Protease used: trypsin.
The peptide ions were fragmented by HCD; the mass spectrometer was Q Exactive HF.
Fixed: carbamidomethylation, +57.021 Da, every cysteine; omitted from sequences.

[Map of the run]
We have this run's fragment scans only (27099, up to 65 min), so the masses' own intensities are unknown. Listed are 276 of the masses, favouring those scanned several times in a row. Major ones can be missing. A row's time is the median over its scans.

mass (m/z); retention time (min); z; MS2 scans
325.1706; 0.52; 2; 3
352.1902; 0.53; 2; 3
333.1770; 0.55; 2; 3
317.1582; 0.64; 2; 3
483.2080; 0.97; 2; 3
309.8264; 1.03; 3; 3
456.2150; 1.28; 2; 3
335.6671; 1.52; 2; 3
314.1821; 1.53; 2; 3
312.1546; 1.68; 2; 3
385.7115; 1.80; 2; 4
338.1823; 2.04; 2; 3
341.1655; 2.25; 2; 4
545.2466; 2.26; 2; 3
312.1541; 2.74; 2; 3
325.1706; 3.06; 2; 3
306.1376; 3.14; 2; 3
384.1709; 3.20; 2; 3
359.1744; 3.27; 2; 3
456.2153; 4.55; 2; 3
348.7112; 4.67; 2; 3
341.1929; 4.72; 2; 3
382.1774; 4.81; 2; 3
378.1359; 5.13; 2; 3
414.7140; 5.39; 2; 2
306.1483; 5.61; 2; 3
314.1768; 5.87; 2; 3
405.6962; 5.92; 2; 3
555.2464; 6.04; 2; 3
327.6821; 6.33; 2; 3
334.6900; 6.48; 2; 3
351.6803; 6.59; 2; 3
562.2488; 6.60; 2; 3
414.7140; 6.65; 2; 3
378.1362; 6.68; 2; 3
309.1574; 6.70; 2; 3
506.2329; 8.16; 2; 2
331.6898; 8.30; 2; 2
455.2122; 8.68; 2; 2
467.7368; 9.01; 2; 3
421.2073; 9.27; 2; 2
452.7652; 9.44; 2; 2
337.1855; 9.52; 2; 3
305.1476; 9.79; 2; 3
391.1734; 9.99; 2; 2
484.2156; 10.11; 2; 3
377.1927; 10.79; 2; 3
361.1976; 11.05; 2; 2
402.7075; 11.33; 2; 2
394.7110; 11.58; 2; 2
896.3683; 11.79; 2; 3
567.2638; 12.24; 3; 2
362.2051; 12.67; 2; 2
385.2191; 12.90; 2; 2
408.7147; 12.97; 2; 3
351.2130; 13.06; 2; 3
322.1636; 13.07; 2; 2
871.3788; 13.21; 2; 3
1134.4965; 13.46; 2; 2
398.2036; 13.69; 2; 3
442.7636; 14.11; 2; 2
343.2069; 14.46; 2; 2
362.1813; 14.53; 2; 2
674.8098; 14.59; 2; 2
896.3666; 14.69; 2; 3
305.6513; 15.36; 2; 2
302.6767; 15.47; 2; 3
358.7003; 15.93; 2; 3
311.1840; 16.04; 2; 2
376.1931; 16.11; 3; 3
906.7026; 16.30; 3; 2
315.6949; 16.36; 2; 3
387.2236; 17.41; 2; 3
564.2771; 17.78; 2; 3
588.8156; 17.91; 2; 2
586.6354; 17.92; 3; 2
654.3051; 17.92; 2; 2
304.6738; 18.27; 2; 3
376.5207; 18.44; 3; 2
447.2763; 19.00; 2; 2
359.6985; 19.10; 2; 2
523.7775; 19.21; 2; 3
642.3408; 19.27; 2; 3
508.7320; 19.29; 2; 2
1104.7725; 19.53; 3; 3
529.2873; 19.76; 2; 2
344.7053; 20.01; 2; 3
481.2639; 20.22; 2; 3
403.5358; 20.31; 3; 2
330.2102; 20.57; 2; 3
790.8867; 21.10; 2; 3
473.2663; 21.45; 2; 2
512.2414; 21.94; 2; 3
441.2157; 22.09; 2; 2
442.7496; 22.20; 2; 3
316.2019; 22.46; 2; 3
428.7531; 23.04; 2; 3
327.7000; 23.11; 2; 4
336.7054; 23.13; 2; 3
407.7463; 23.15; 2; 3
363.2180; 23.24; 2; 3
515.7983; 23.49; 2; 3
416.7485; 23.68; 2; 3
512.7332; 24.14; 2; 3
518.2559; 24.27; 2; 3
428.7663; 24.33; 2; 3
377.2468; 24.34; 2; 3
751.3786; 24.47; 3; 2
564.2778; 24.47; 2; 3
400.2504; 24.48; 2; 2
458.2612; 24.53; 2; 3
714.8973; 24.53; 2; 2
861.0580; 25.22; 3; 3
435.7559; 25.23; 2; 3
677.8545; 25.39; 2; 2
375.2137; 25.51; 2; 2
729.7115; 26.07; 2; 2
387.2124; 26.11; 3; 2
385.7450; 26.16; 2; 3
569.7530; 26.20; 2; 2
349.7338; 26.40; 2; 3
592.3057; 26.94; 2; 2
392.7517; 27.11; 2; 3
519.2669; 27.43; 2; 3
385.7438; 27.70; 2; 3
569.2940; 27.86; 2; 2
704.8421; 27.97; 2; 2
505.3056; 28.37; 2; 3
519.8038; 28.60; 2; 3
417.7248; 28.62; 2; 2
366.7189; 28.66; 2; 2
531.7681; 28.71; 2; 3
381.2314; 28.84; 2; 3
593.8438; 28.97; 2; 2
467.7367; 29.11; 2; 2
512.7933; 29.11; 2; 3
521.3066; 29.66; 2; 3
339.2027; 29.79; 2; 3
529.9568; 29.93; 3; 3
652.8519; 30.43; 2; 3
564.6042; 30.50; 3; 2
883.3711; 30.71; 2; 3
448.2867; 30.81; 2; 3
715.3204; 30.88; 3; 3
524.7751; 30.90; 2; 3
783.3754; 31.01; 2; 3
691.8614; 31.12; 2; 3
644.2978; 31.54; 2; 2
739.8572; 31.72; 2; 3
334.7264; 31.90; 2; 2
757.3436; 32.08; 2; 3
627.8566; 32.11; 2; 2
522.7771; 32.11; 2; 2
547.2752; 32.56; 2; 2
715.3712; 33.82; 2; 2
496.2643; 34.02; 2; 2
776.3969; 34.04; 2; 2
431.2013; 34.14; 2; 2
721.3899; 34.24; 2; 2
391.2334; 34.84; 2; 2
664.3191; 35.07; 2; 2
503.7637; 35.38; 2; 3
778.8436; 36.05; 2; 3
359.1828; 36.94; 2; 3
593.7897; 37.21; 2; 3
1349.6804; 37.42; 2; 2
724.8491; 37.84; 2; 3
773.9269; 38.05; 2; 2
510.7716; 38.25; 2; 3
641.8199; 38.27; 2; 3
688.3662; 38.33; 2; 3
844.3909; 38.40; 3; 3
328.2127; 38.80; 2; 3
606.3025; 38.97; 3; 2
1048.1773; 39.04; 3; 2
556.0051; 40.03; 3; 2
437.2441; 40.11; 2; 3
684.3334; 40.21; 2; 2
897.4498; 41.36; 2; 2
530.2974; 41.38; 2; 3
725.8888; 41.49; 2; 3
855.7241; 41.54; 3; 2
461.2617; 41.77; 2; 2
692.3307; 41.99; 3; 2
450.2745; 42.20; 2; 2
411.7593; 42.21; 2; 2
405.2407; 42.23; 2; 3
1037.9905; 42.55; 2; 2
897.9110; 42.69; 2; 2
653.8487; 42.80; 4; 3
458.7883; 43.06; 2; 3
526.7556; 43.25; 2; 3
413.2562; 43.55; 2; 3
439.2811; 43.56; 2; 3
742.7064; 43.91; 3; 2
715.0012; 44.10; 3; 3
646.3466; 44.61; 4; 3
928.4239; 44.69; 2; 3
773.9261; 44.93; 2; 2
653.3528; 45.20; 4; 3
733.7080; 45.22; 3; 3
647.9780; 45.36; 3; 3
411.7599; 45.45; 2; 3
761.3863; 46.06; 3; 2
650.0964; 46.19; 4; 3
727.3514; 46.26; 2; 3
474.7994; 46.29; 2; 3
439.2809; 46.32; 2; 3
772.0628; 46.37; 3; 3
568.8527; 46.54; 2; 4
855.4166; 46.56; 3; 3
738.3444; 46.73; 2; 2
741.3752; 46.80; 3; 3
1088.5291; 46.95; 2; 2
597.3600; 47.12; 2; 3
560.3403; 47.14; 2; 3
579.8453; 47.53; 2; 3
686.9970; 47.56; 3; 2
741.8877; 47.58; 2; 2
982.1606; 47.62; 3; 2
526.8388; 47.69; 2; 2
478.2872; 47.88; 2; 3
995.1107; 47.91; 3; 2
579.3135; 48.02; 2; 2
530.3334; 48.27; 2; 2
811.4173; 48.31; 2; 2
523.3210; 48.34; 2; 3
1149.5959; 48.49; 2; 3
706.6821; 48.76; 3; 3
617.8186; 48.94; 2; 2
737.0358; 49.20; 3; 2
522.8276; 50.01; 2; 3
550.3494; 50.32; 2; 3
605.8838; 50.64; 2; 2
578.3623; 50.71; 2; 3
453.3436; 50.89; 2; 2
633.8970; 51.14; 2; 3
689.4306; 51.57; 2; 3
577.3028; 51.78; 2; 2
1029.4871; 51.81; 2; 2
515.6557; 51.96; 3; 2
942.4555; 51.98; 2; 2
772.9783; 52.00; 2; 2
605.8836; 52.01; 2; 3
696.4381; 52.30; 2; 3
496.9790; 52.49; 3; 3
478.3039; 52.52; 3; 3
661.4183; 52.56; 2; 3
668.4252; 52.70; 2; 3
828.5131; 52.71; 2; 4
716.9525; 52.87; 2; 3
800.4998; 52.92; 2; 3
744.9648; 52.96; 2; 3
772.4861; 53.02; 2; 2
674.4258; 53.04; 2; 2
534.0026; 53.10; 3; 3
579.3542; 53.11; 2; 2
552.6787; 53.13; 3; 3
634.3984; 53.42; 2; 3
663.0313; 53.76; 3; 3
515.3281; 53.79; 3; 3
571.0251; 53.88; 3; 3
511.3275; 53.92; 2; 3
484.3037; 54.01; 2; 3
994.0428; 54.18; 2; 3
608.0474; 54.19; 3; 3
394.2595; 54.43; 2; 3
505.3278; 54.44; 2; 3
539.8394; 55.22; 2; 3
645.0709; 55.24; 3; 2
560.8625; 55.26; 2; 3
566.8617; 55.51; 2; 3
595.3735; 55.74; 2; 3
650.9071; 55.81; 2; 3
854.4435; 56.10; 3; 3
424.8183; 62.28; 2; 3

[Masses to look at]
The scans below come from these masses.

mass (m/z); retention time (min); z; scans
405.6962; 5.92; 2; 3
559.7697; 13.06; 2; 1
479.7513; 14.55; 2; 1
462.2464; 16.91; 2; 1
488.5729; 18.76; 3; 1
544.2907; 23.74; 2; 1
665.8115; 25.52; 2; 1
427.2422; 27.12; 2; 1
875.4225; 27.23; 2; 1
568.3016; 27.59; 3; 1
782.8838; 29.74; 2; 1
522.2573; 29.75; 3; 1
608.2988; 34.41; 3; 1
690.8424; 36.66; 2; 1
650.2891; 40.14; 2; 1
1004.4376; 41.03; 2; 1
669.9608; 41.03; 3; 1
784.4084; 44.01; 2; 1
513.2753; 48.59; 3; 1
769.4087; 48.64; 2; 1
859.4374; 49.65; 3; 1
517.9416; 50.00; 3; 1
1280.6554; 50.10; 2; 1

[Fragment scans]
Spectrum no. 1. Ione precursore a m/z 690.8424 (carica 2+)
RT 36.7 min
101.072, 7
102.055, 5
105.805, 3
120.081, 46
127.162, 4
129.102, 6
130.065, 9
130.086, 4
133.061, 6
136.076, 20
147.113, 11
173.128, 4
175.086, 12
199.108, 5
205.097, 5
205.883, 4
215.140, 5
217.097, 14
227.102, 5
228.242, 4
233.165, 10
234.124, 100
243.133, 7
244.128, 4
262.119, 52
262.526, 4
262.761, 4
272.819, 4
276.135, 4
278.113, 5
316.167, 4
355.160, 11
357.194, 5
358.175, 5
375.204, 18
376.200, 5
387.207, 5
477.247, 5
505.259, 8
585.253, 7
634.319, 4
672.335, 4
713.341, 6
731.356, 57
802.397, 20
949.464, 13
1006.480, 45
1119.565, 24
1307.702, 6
Matched peaks: y(1) 147.113, y(4) 505.259, y(6) 731.356, y(7) 802.397, y(8) 949.464, y(9) 1006.480, y(10) 1119.565, b(2) 262.119, b(3) 375.204, y(1)-H2O 129.102, y(1)-NH3 130.086, y(6)-H2O 713.341, b(3)-H2O 357.194, b(3)-NH3 358.175, a(2) 234.124, internal PE-CO 199.108, internal GF 205.097, internal PE 227.102, internal GFA 276.135, internal FAP 316.167, internal PEQ 355.160, internal PEQTE 585.253, imm. Q 101.072, imm. E 102.055, imm. F 120.081
Sequences that fit:
1) NFIGFAPEQTEK | high

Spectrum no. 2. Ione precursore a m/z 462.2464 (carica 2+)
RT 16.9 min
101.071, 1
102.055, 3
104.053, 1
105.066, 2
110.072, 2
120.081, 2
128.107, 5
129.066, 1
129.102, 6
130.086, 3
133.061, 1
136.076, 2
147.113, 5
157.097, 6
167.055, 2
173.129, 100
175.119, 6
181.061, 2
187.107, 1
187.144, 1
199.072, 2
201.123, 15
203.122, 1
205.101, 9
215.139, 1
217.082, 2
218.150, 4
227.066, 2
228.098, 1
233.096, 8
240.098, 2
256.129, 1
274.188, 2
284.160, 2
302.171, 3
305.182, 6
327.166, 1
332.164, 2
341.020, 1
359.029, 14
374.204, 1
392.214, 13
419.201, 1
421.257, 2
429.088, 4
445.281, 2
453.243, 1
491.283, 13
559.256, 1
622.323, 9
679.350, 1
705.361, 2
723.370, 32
Matched peaks: y(1) 147.113, y(2) 218.150, y(3) 305.182, y(4) 392.214, y(5) 491.283, y(6) 622.323, y(7) 723.370, b(2) 201.123, b(3) 302.171, y(1)-H2O 129.102, y(1)-NH3 130.086, y(4)-H2O 374.204, y(7)-H2O 705.361, b(3)-H2O 284.160, a(2) 173.129, precursor-H2O²⁺ 453.243, internal VS 187.107, internal IT-CO 187.144, internal TM-CO 205.101, internal IT 215.139, internal TM 233.096, internal TMV 332.164, imm. M 104.053
Sequences that fit:
1) SITMVSSAK | high

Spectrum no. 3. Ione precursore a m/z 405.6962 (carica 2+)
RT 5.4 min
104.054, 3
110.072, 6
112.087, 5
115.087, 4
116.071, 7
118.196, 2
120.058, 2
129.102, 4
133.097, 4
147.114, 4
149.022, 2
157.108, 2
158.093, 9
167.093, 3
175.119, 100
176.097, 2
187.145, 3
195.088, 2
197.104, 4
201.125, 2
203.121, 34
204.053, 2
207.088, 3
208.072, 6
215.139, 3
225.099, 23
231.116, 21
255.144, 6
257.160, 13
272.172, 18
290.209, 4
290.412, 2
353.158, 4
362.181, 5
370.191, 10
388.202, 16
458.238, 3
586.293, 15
Matched peaks: y(1) 175.119, y(2) 272.172, y(4) 458.238, y(5) 586.293, y(6)²⁺ 362.181, b(2) 225.099, b(3) 353.158, y(1)-H2O 157.108, y(1)-NH3 158.093, y(2)-NH3 255.144, b(2)-H2O 207.088, a(2) 197.104, imm. H 110.072, imm. R-NH3 112.087
Sequences that fit:
1) SHQGEPR | high

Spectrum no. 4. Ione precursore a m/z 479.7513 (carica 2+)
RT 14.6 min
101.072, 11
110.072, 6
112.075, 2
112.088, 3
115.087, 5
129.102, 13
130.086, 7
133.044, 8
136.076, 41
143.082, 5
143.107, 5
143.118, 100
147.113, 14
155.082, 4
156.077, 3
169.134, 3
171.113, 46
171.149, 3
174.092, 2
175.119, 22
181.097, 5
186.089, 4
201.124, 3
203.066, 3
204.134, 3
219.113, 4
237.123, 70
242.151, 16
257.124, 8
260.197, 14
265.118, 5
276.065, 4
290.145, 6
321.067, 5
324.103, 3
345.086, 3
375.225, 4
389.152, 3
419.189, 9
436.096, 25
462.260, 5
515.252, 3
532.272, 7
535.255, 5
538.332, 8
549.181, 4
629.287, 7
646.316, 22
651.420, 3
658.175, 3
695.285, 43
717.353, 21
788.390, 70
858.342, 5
Matched peaks: y(1) 175.119, y(2) 290.145, y(3) 419.189, y(4) 532.272, y(5) 646.316, y(6) 717.353, y(7) 788.390, b(2) 171.113, b(3) 242.151, y(5)-NH3 629.287, a(2) 143.118, internal AA-CO 115.087, internal AA 143.082, internal AN 186.089, internal AAN 257.124, imm. R-NH3 112.088
Sequences that fit:
1) AVAANIEDR | high

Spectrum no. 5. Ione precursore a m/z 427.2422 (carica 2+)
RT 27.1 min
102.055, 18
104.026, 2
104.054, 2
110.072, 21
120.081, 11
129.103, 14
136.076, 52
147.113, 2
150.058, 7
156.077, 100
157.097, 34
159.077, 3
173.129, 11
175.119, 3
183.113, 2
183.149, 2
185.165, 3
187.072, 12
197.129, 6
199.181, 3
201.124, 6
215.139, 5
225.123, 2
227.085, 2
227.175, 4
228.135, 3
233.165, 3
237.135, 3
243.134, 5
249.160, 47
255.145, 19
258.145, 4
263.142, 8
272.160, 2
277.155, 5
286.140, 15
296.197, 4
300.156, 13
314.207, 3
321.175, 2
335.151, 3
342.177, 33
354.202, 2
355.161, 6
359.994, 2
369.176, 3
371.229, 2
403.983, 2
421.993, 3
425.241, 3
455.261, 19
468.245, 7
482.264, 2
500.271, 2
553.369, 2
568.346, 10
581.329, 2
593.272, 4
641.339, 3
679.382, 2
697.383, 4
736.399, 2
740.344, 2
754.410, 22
Matched peaks: y(1) 156.077, y(2) 255.145, y(3) 342.177, y(4) 455.261, y(4)²⁺ 228.135, y(5) 568.346, y(6) 697.383, y(7) 754.410, b(2) 157.097, b(3) 286.140, y(2)-H2O 237.135, y(6)-H2O 679.382, y(7)-H2O 736.399, b(6)-H2O 581.329, a(2) 129.103, a(3) 258.145, internal GE-CO 159.077, internal IS-CO 173.129, internal IS-H2O 183.113, internal GE 187.072, internal LI-CO 199.181, internal IS 201.124, internal EL-CO 215.139, internal EL-H2O 225.123, internal LI 227.175, internal EL 243.134, internal LIS-H2O 296.197, internal GEL 300.156, internal LIS 314.207, imm. E 102.055, imm. H 110.072
Sequences that fit:
1) VGELISVH | high

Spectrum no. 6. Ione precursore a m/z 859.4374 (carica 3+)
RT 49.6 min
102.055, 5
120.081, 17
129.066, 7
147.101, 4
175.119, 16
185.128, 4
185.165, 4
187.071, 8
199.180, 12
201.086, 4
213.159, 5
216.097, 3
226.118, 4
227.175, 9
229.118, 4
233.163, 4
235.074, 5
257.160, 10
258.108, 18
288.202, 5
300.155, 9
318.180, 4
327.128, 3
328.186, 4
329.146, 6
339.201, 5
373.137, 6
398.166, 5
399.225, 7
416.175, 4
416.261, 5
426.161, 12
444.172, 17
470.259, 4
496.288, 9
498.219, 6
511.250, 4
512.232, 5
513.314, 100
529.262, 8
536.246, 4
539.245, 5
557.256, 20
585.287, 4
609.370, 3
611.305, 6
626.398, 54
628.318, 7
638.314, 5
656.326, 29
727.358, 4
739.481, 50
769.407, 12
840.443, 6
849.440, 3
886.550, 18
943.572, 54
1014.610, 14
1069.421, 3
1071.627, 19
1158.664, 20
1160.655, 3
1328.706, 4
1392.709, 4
Matched peaks: y(1) 175.119, y(2) 288.202, y(4) 416.261, y(5) 513.314, y(5)²⁺ 257.160, y(6) 626.398, y(7) 739.481, y(8) 886.550, y(9) 943.572, y(10) 1014.610, y(11) 1071.627, y(12) 1158.664, b(2) 129.066, b(3) 258.108, b(4) 329.146, b(5) 444.172, b(6) 557.256, b(7) 656.326, b(8) 769.407, b(9) 840.443, y(5)-NH3 496.288, y(6)-NH3 609.370, b(5)-H2O 426.161, b(6)-H2O 539.245, b(7)-H2O 638.314, a(5) 416.175, a(6) 529.262, internal IA 185.128, internal LV-CO 185.165, internal GE 187.071, internal IL-CO 199.180, internal EA 201.086, internal LV 213.159, internal GGT 216.097, internal PGA 226.118, internal IL 227.175, internal DL 229.118, internal SM[+15.9949] 235.074, internal ADL 300.155, internal GFI 318.180, internal DLV 328.186, internal LPGA 339.201, internal GEAD 373.137, internal ADLV 399.225, imm. E 102.055, imm. F 120.081
Sequences that fit:
1) AGEADLVIAGGTESM[+15.9949]SGAGFILPGAIR | high

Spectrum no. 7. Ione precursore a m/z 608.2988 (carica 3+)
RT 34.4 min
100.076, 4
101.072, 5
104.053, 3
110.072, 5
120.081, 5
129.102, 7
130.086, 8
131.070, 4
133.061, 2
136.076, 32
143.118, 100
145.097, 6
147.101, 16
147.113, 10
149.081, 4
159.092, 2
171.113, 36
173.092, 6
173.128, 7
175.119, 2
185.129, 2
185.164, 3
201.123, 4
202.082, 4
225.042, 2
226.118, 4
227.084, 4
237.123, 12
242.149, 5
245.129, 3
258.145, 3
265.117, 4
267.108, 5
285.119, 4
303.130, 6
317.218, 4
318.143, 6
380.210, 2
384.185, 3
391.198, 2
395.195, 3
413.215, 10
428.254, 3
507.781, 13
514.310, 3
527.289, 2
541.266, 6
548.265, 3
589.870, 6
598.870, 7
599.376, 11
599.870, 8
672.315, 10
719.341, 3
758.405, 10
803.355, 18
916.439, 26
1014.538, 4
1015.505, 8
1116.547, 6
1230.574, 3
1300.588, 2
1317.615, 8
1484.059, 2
Matched peaks: y(1) 147.113, y(3) 413.215, y(4) 541.266, y(5) 672.315, y(6) 803.355, y(7) 916.439, y(8) 1015.505, y(9) 1116.547, y(11) 1317.615, b(2) 171.113, b(3) 242.149, y(1)-H2O 129.102, y(1)-NH3 130.086, y(2)-H2O 258.145, y(11)-NH3 1300.588, a(2) 143.118, internal AT-CO 145.097, internal AT 173.092, internal TV-CO 173.128, internal IA 185.129, internal TV 201.123, internal SN 202.082, internal TY-CO 237.123, internal TY 265.117, internal HE 267.108, internal SNT-H2O 285.119, internal SNT 303.130, imm. Q 101.072, imm. M 104.053, imm. H 110.072, imm. Y 136.076
Sequences that fit:
1) GIATYSNTVIMMQHEK | high

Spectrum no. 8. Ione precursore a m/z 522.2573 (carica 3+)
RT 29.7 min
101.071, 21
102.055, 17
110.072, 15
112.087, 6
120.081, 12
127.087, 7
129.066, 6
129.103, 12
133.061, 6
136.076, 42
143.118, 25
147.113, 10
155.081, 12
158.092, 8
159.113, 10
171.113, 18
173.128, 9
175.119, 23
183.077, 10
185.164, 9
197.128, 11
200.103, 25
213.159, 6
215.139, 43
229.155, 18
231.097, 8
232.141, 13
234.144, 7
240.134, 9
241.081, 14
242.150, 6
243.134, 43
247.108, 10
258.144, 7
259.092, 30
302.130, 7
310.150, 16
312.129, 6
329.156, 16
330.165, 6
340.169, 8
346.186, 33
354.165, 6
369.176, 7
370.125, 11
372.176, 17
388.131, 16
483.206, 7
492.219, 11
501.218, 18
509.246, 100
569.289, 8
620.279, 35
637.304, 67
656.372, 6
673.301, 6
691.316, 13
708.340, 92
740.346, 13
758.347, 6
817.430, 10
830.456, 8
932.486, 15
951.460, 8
Matched peaks: y(1) 175.119, y(2) 232.141, y(3) 346.186, y(4) 509.246, y(5) 637.304, y(6) 708.340, y(9) 951.460, b(2) 243.134, b(3) 372.176, b(4) 501.218, y(1)-NH3 158.092, y(3)-NH3 329.156, y(4)-NH3 492.219, y(5)-NH3 620.279, y(6)-NH3 691.316, b(3)-H2O 354.165, b(4)-H2O 483.206, b(7)-H2O 740.346, a(2) 215.139, internal LG-CO 143.118, internal LG 171.113, internal AQ 200.103, internal EE-CO 231.097, internal LGS-H2O 240.134, internal EE-H2O 241.081, internal LGS 258.144, internal EE 259.092, internal EEE-H2O 370.125, internal EEE 388.131, imm. Q 101.071, imm. E 102.055, imm. R-NH3 112.087, imm. Y 136.076
Sequences that fit:
1) IEEELGSVAQYNGR | high

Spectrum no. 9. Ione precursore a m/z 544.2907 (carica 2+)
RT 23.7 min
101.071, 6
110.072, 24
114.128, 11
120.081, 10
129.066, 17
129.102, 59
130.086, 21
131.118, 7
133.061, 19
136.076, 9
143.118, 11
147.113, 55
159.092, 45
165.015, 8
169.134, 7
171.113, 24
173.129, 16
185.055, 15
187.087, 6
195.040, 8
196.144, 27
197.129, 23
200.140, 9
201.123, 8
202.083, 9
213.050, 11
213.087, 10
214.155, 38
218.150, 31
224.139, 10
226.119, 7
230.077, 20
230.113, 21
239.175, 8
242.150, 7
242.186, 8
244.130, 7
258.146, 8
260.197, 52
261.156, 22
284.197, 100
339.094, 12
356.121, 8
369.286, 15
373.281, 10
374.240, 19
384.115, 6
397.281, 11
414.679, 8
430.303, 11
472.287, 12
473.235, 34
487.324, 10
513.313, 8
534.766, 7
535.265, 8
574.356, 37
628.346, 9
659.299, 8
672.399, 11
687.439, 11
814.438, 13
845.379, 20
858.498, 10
Matched peaks: y(1) 147.113, y(2) 218.150, y(4) 374.240, y(5) 487.324, y(6) 574.356, y(7) 687.439, y(9) 858.498, b(2) 230.077, y(1)-H2O 129.102, y(1)-NH3 130.086, y(2)-H2O 200.140, y(2)-NH3 201.123, b(2)-NH3 213.050, b(4)-NH3 384.115, a(2) 202.083, internal SLG 258.146
Sequences that fit:
1) DNGNISLGVAK | high

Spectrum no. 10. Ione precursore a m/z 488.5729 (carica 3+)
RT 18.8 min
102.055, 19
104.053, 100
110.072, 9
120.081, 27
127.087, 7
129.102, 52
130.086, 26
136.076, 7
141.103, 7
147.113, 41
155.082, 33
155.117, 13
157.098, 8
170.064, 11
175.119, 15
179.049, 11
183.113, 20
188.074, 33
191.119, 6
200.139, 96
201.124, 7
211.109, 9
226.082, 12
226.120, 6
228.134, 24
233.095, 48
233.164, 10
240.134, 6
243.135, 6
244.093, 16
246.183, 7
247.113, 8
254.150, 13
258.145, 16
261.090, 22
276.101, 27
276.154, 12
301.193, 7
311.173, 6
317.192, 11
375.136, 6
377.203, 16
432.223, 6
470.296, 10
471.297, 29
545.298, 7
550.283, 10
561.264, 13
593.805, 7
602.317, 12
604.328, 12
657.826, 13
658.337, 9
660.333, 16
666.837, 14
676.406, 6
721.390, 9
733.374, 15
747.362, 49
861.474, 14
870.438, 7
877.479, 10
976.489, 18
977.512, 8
Matched peaks: y(1) 147.113, y(2) 276.154, y(3) 377.203, y(5) 604.328, y(6) 733.374, y(7) 861.474, y(8) 976.489, y(9)²⁺ 545.298, y(10)²⁺ 602.317, y(11)²⁺ 666.837, b(2) 261.090, b(3) 375.136, y(1)-H2O 129.102, y(1)-NH3 130.086, y(2)-H2O 258.145, y(10)-NH3²⁺ 593.805, y(11)-H2O²⁺ 657.826, a(2) 233.095, imm. E 102.055, imm. M 104.053
Sequences that fit:
1) MENLDKENLTEK | high

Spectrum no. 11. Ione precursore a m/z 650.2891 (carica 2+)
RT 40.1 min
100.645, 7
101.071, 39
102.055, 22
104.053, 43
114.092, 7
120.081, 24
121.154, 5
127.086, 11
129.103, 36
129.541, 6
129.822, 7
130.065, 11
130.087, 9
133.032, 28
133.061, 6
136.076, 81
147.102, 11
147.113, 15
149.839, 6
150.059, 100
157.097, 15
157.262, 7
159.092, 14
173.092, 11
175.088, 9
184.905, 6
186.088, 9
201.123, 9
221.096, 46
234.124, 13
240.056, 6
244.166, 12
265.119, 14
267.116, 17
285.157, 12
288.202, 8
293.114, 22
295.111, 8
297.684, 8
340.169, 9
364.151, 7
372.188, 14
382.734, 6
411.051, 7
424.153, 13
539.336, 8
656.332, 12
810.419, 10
Matched peaks: y(1) 150.059, y(2) 221.096, b(2) 157.097, b(3) 285.157, b(4) 372.188, b(7) 656.332, a(2) 129.103, internal AN 186.088, internal YE-CO 265.119, internal MY-CO 267.116, internal YE 293.114, internal MY 295.111, internal YEA 364.151, internal MYE 424.153, imm. Q 101.071, imm. E 102.055, imm. M 104.053, imm. Y 136.076
Sequences that fit:
1) GVQSANVMYEAM | high

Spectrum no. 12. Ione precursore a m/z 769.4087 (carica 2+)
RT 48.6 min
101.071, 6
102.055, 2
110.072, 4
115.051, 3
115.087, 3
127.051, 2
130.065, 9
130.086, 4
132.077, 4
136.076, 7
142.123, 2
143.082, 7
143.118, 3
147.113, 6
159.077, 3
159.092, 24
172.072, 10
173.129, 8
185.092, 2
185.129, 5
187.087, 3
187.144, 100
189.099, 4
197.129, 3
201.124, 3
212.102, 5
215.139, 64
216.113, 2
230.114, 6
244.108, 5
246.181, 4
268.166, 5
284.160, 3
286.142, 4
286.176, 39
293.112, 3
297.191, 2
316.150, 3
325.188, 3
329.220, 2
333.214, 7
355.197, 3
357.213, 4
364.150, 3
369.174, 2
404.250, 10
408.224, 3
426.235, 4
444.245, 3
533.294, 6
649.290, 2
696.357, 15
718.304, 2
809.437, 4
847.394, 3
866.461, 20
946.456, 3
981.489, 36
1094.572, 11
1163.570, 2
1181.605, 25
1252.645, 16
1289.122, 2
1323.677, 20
Matched peaks: y(1) 147.113, y(2) 246.181, y(3) 333.214, y(4) 404.250, y(5) 533.294, y(6) 696.357, y(7) 809.437, y(8) 866.461, y(9) 981.489, y(10) 1094.572, y(11) 1181.605, y(12) 1252.645, y(13) 1323.677, b(2) 215.139, b(3) 286.176, b(4) 357.213, b(5) 444.245, y(1)-NH3 130.086, b(2)-H2O 197.129, b(3)-H2O 268.166, b(5)-H2O 426.235, a(2) 187.144, a(4) 329.220, internal AA-CO 115.087, internal AA 143.082, internal AS 159.077, internal SI-CO 173.129, internal LA 185.129, internal SI 201.124, internal AAS-H2O 212.102, internal AAS 230.114, internal IDG 286.142, internal YE 293.112, internal SID 316.150, internal YEA 364.150, imm. E 102.055, imm. Y 136.076
Sequences that fit:
1) TLAASIDGIYEASVK | high

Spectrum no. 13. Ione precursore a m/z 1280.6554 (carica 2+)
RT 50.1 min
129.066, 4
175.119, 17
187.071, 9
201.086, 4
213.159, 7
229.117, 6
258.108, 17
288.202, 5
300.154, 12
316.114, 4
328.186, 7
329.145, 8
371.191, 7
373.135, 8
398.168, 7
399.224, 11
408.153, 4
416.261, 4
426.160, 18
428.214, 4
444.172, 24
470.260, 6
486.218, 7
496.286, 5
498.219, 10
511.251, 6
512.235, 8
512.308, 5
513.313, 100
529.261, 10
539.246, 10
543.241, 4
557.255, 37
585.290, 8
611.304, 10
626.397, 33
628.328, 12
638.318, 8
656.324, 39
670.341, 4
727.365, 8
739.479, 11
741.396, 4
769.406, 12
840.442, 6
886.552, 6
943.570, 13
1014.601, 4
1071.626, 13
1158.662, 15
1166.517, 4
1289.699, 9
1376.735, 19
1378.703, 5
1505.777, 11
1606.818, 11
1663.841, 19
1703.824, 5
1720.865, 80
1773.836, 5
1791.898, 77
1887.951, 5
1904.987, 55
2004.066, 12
Against scan 6, the neutral mass is about 15.99 Da lighter. Shared peaks include scan 6's y(5), y(6), y(7), y(8), y(9), y(10), y(11) and y(12).
Matched peaks: y(1) 175.119, y(2) 288.202, y(4) 416.261, y(5) 513.313, y(6) 626.397, y(7) 739.479, y(8) 886.552, y(9) 943.570, y(10) 1014.601, y(11) 1071.626, y(12) 1158.662, y(13) 1289.699, y(14) 1376.735, y(15) 1505.777, y(16) 1606.818, y(17) 1663.841, y(18) 1720.865, y(19) 1791.898, y(20) 1904.987, y(21) 2004.066, b(2) 129.066, b(3) 258.108, b(4) 329.145, b(5) 444.172, b(6) 557.255, b(7) 656.324, b(8) 769.406, b(9) 840.442, y(5)-NH3 496.286, y(18)-NH3 1703.824, y(20)-NH3 1887.951, b(5)-H2O 426.160, b(6)-H2O 539.246, b(7)-H2O 638.318, a(6) 529.261, a(7) 628.328, internal GE 187.071, internal EA 201.086, internal LV 213.159, internal DL 229.117, internal ADL 300.154, internal EAD 316.114, internal DLV 328.186, internal GEAD 373.135, internal ADLV 399.224
Sequences that fit:
1) AGEADLVIAGGTESMSGAGFILPGAIR | high

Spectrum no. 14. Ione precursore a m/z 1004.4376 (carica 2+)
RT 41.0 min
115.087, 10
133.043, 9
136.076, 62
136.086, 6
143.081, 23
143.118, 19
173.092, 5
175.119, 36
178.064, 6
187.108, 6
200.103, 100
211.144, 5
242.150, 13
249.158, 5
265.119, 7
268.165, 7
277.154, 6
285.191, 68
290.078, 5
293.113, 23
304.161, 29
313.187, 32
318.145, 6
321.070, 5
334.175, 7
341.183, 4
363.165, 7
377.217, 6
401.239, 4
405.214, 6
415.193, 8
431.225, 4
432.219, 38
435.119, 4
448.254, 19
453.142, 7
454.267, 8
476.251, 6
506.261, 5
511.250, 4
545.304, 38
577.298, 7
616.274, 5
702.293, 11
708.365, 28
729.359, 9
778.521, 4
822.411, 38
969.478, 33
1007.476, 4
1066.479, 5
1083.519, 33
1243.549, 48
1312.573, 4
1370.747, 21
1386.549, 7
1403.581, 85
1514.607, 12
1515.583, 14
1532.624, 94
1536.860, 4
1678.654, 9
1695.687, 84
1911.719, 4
Matched peaks: y(1) 175.119, y(2) 304.161, y(3) 432.219, y(4) 545.304, y(5) 708.365, y(6) 822.411, y(7) 969.478, y(8) 1083.519, y(9) 1243.549, y(10) 1403.581, y(10)²⁺ 702.293, y(11) 1532.624, y(12) 1695.687, b(2) 143.081, b(3) 200.103, b(4) 313.187, b(5) 476.251, y(3)-NH3 415.193, y(10)-NH3 1386.549, y(11)-H2O 1514.607, y(12)-NH3 1678.654, a(2) 115.087, a(4) 285.191, a(5) 448.254, internal LQ 242.150, internal LY-CO 249.158, internal YE-CO 265.119, internal LY 277.154, internal EC 290.078, internal YE 293.113, internal CC 321.070, internal GLY 334.175, internal YLQ 405.214, internal YEC 453.142, imm. C(cam) 133.043, imm. Y 136.076
Sequences that fit:
1) AAGLYECCNFNYLQER | high

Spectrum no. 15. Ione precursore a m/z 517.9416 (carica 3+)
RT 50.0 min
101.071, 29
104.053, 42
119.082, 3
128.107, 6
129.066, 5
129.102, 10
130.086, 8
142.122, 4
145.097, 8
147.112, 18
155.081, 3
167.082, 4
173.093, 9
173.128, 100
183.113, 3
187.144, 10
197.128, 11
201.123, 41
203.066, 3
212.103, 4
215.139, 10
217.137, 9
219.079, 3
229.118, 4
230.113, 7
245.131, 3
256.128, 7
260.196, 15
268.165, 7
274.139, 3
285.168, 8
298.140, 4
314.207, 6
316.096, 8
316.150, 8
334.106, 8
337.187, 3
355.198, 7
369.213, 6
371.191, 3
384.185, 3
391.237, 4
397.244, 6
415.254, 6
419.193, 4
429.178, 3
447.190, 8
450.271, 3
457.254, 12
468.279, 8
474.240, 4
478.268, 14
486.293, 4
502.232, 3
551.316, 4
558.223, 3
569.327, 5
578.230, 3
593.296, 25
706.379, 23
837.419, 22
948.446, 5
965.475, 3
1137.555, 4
Matched peaks: y(1) 147.112, y(2) 260.196, y(3) 391.237, y(4) 478.268, y(5) 593.296, y(6) 706.379, y(7) 837.419, y(8) 965.475, y(10) 1137.555, b(2) 201.123, b(3) 314.207, b(4) 415.254, b(5) 486.293, y(1)-H2O 129.102, y(1)-NH3 130.086, y(8)-NH3 948.446, y(8)-H2O²⁺ 474.240, b(2)-H2O 183.113, b(4)-H2O 397.244, b(5)-H2O 468.279, b(6)-H2O 569.327, a(2) 173.128, internal TA-CO 145.097, internal TA-H2O 155.081, internal TA 173.093, internal IT-CO 187.144, internal IT-H2O 197.128, internal DS 203.066, internal TQ-H2O 212.103, internal IT 215.139, internal ML-CO 217.137, internal SM 219.079, internal LD 229.118, internal TQ 230.113, internal ML 245.131, internal TAT-H2O 256.128, internal TAT 274.139, internal LDS-H2O 298.140, internal DSM-H2O 316.096, internal LDS 316.150, internal DSM 334.106, internal MLDS 447.190, imm. Q 101.071, imm. M 104.053
Sequences that fit:
1) TVITATQMLDSMIK | high

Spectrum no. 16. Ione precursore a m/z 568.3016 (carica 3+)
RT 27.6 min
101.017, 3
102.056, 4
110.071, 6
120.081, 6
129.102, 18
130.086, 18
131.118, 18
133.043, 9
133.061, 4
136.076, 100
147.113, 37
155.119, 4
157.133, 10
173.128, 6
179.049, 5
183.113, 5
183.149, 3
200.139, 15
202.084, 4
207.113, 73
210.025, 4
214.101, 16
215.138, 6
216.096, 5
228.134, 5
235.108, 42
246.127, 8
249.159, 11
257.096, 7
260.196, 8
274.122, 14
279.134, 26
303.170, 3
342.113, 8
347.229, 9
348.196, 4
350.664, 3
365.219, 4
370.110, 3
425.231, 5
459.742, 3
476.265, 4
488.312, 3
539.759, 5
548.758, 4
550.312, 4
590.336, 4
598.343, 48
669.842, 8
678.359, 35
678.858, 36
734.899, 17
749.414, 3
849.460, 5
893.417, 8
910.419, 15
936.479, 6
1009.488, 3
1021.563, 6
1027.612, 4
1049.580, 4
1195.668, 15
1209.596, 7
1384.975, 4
Matched peaks: y(1) 147.113, y(2) 260.196, y(3) 347.229, y(11) 1195.668, y(11)²⁺ 598.343, y(12)²⁺ 678.359, y(13)²⁺ 734.899, b(2) 235.108, b(3) 348.196, y(1)-H2O 129.102, y(1)-NH3 130.086, b(12)-H2O²⁺ 669.842, a(2) 207.113, internal IC-CO 246.127, internal IC 274.122, imm. E 102.056, imm. C(cam) 133.043, imm. Y 136.076, y(12)²⁺ isotope 678.858
Sequences that fit:
1) AYICPANRPLAESIK | high

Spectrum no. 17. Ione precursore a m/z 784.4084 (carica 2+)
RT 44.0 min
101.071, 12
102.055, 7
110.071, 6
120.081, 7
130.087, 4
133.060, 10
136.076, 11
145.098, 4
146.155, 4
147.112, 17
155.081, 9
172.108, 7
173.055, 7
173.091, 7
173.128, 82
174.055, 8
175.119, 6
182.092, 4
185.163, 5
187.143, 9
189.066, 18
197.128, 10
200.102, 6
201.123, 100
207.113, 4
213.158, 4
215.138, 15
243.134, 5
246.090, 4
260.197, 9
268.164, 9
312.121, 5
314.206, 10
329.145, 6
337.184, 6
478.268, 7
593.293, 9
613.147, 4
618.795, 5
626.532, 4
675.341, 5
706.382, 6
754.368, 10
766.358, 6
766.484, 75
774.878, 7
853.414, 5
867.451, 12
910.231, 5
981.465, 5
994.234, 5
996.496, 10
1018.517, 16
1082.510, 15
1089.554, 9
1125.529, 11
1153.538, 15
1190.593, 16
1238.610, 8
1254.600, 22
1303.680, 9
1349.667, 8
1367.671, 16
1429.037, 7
Against scan 15, the neutral mass is about 16.00 Da heavier. The peaks in common include that scan's b(2), b(3), y(1), y(2), y(4), y(5) and y(6). Shifted by that mass: that scan's y(7) to 853.414, y(8) to 981.465, y(10) to 1153.538.
Matched peaks: y(1) 147.112, y(2) 260.197, y(4) 478.268, y(5) 593.293, y(6) 706.382, y(7) 853.414, y(8) 981.465, y(9) 1082.510, y(10) 1153.538, y(11) 1254.600, y(12) 1367.671, b(2) 201.123, b(3) 314.206, y(1)-NH3 130.087, y(9)-CH4SO 1018.517, y(10)-CH4SO 1089.554, y(11)-H2O²⁺ 618.795, y(12)-CH4SO 1303.680, y(12)-H2O 1349.667, y(12)-H2O²⁺ 675.341, a(2) 173.128, internal TA-CO 145.098, internal TA-H2O 155.081, internal TA 173.091, internal VI-CO 185.163, internal IT-CO 187.143, internal IT-H2O 197.128, internal VI 213.158, internal IT 215.138, imm. Q 101.071
Sequences that fit:
1) TVITATQM[+15.9949]LDSMIK | high

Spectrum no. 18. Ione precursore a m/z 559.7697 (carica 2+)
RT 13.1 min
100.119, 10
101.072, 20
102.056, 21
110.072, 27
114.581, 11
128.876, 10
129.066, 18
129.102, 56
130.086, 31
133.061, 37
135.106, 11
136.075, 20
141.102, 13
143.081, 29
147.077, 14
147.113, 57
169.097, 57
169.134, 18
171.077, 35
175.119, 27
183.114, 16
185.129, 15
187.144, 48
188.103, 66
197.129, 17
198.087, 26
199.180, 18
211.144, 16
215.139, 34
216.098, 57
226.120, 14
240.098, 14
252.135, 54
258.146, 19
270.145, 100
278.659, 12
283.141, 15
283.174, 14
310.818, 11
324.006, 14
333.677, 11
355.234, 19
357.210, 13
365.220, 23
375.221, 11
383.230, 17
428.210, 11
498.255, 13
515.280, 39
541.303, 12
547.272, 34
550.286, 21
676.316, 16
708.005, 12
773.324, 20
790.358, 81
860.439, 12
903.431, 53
Matched peaks: y(1) 147.113, y(3) 375.221, y(5) 547.272, y(6) 676.316, y(7) 790.358, b(2) 216.098, y(1)-H2O 129.102, y(1)-NH3 130.086, y(3)-H2O 357.210, y(7)-NH3 773.324, b(2)-H2O 198.087, a(2) 188.103, imm. E 102.056
Sequences that fit:
1) NTLNEGDEVK | high

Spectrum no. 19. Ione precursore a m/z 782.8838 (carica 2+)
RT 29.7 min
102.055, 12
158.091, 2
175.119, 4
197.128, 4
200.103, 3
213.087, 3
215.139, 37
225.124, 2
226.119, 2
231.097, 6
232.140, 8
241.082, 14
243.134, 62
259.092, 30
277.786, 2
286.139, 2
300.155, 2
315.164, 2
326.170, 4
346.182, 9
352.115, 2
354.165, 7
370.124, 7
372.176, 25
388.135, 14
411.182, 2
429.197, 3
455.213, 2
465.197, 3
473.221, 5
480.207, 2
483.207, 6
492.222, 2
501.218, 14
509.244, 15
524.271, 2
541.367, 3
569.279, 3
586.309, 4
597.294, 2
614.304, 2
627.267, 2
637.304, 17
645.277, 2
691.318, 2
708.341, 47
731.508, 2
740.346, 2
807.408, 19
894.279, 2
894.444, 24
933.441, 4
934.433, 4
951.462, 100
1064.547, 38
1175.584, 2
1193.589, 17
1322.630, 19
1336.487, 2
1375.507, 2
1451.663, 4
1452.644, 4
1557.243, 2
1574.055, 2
Same neutral mass as scan 8, at another charge and at about the same time. The peaks in common include scan 8's b(4), y(1), y(2), y(3), y(4), y(5), y(6) and y(9).
Matched peaks: y(1) 175.119, y(2) 232.140, y(3) 346.182, y(4) 509.244, y(5) 637.304, y(6) 708.341, y(7) 807.408, y(8) 894.444, y(9) 951.462, y(10) 1064.547, y(11) 1193.589, y(11)²⁺ 597.294, y(12) 1322.630, y(13) 1451.663, b(2) 243.134, b(3) 372.176, b(4) 501.218, b(5) 614.304, y(1)-NH3 158.091, y(4)-NH3 492.222, y(6)-NH3 691.318, y(9)-NH3 934.433, y(11)-H2O 1175.584, b(2)-H2O 225.124, b(3)-H2O 354.165, b(4)-H2O 483.207, b(7)-H2O 740.346, a(2) 215.139, a(4) 473.221, a(5) 586.309, internal AQ 200.103, internal EE-CO 231.097, internal EE-H2O 241.082, internal EE 259.092, internal ELG 300.155, internal GSVA 315.164, internal EEE-H2O 370.124, internal EEE 388.135, internal EELG 429.197, imm. E 102.055
Sequences that fit:
1) IEEELGSVAQYNGR | high

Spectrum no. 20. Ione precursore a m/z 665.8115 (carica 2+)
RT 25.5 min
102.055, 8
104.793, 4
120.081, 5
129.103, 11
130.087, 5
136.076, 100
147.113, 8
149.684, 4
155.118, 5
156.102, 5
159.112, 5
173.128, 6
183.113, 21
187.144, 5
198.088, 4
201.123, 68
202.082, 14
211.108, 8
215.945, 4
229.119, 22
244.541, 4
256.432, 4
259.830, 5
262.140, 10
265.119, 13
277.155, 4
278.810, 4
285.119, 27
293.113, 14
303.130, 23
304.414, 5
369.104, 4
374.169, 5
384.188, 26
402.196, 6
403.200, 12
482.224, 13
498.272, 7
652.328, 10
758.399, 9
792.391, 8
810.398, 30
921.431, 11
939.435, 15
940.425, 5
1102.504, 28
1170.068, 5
Matched peaks: y(1) 147.113, y(2) 262.140, y(4) 482.224, y(6) 652.328, y(8) 810.398, y(9) 939.435, y(10) 1102.504, b(2) 229.119, y(1)-H2O 129.103, y(1)-NH3 130.087, y(8)-H2O 792.391, y(9)-H2O 921.431, b(2)-H2O 211.108, b(3)-H2O 374.169, a(1) 102.055, a(2) 201.123, internal YE-CO 265.119, internal YE 293.113, imm. Y 136.076
Sequences that fit:
1) EVYEGTGLGYDK | high

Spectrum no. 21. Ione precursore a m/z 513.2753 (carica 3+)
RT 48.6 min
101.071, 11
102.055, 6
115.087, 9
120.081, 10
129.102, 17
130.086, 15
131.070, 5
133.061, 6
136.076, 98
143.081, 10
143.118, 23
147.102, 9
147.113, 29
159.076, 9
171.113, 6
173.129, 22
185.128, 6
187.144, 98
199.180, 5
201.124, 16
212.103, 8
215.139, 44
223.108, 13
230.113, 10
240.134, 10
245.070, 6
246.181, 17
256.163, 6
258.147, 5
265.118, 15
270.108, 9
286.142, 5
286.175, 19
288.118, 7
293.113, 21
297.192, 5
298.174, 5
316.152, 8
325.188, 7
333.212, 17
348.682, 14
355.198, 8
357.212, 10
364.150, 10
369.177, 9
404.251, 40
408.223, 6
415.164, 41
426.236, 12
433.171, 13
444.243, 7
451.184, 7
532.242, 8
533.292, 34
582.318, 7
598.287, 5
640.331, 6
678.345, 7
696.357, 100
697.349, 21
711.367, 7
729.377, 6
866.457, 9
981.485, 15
Same neutral mass as scan 12, at another charge and at about the same time. The peaks in common include that scan's y(1), y(2), y(3), y(4), y(5), y(6), y(8) and y(9).
Matched peaks: y(1) 147.113, y(2) 246.181, y(3) 333.212, y(4) 404.251, y(5) 533.292, y(6) 696.357, y(6)²⁺ 348.682, y(8) 866.457, y(9) 981.485, b(2) 215.139, b(3) 286.175, b(4) 357.212, b(5) 444.243, b(8) 729.377, y(1)-H2O 129.102, y(1)-NH3 130.086, y(5)-H2O²⁺ 258.147, y(6)-H2O 678.345, b(5)-H2O 426.236, b(8)-H2O 711.367, a(2) 187.144, internal AA-CO 115.087, internal AA 143.081, internal GI-CO 143.118, internal AS 159.076, internal GI 171.113, internal SI-CO 173.129, internal LA 185.128, internal SI 201.124, internal AAS-H2O 212.103, internal AAS 230.113, internal LAA 256.163, internal YE-CO 265.118, internal EAS-H2O 270.108, internal IDG 286.142, internal EAS 288.118, internal YE 293.113, internal SID 316.152, internal YEA 364.150, internal YEAS 451.184, imm. E 102.055, imm. Y 136.076
Sequences that fit:
1) TLAASIDGIYEASVK | high

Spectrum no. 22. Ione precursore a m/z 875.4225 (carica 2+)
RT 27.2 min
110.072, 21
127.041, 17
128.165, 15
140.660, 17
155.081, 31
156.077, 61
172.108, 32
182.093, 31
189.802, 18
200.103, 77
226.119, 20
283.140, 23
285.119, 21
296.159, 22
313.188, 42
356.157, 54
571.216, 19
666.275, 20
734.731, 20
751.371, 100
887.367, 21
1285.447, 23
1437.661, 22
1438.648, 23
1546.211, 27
Matched peaks: y(1) 156.077, y(2) 285.119, y(3) 356.157, y(7) 751.371, y(14) 1437.661, b(2) 200.103, b(3) 313.188, b(2)-H2O 182.093, b(3)-NH3 296.159, a(2) 172.108, internal GP 155.081, internal PQ 226.119, internal GPQ 283.140, imm. H 110.072
Sequences that fit:
1) QAIDGDTAQVGPQIAEH | fairly high

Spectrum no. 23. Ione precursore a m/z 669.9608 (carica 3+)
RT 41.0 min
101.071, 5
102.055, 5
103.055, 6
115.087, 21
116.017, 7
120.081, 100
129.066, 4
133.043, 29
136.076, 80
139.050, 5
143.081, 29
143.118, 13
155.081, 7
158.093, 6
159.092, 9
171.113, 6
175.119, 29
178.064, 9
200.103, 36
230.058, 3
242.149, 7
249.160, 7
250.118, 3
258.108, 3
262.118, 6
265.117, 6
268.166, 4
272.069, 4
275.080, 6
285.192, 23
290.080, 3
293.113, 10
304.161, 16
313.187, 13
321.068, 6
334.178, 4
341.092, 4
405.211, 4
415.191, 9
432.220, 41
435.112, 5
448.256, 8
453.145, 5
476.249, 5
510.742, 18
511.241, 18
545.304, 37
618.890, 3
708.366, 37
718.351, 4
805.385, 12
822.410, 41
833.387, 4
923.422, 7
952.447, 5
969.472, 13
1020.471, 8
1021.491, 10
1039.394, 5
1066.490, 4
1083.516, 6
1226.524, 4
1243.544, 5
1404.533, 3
Same neutral mass as scan 14, in a different charge state and at about the same time. Recurring here: scan 14's y(2), y(3), y(4), y(5), y(6), y(7), y(8) and y(9).
Matched peaks: y(1) 175.119, y(2) 304.161, y(3) 432.220, y(4) 545.304, y(5) 708.366, y(6) 822.410, y(7) 969.472, y(8) 1083.516, y(9) 1243.544, b(2) 143.081, b(3) 200.103, b(4) 313.187, b(5) 476.249, b(9) 1039.394, y(1)-NH3 158.093, y(3)-NH3 415.191, y(6)-NH3 805.385, y(7)-NH3 952.447, y(8)-NH3 1066.490, y(9)-NH3 1226.524, a(2) 115.087, a(4) 285.192, a(5) 448.256, internal AG 129.066, internal GL-CO 143.118, internal GL 171.113, internal LQ 242.149, internal QE 258.108, internal NF 262.118, internal YE-CO 265.117, internal EC-H2O 272.069, internal CN 275.080, internal EC 290.080, internal YE 293.113, internal CC 321.068, internal GLY 334.178, internal YLQ 405.211, internal CCN 435.112, internal YEC 453.145, imm. Q 101.071, imm. E 102.055, imm. F 120.081, imm. C(cam) 133.043, imm. Y 136.076
Sequences that fit:
1) AAGLYECCNFNYLQER | high

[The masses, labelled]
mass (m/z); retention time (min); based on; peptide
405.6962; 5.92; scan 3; SHQGEPR
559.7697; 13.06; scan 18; NTLNEGDEVK
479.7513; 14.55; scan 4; AVAANIEDR
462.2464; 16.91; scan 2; SITMVSSAK
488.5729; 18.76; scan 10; MENLDKENLTEK
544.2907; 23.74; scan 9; DNGNISLGVAK
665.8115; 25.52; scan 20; EVYEGTGLGYDK
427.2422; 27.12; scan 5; VGELISVH
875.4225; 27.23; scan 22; QAIDGDTAQVGPQIAEH
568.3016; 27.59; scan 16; AYICPANRPLAESIK
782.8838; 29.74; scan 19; IEEELGSVAQYNGR
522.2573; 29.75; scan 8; IEEELGSVAQYNGR
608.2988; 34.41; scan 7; GIATYSNTVIMMQHEK
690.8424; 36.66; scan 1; NFIGFAPEQTEK
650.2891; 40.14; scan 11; GVQSANVMYEAM
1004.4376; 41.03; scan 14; AAGLYECCNFNYLQER
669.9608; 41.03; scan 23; AAGLYECCNFNYLQER
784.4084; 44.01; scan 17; TVITATQM[+15.9949]LDSMIK
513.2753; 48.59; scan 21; TLAASIDGIYEASVK
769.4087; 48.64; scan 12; TLAASIDGIYEASVK
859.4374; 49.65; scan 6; AGEADLVIAGGTESM[+15.9949]SGAGFILPGAIR
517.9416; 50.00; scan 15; TVITATQMLDSMIK
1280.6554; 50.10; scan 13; AGEADLVIAGGTESMSGAGFILPGAIR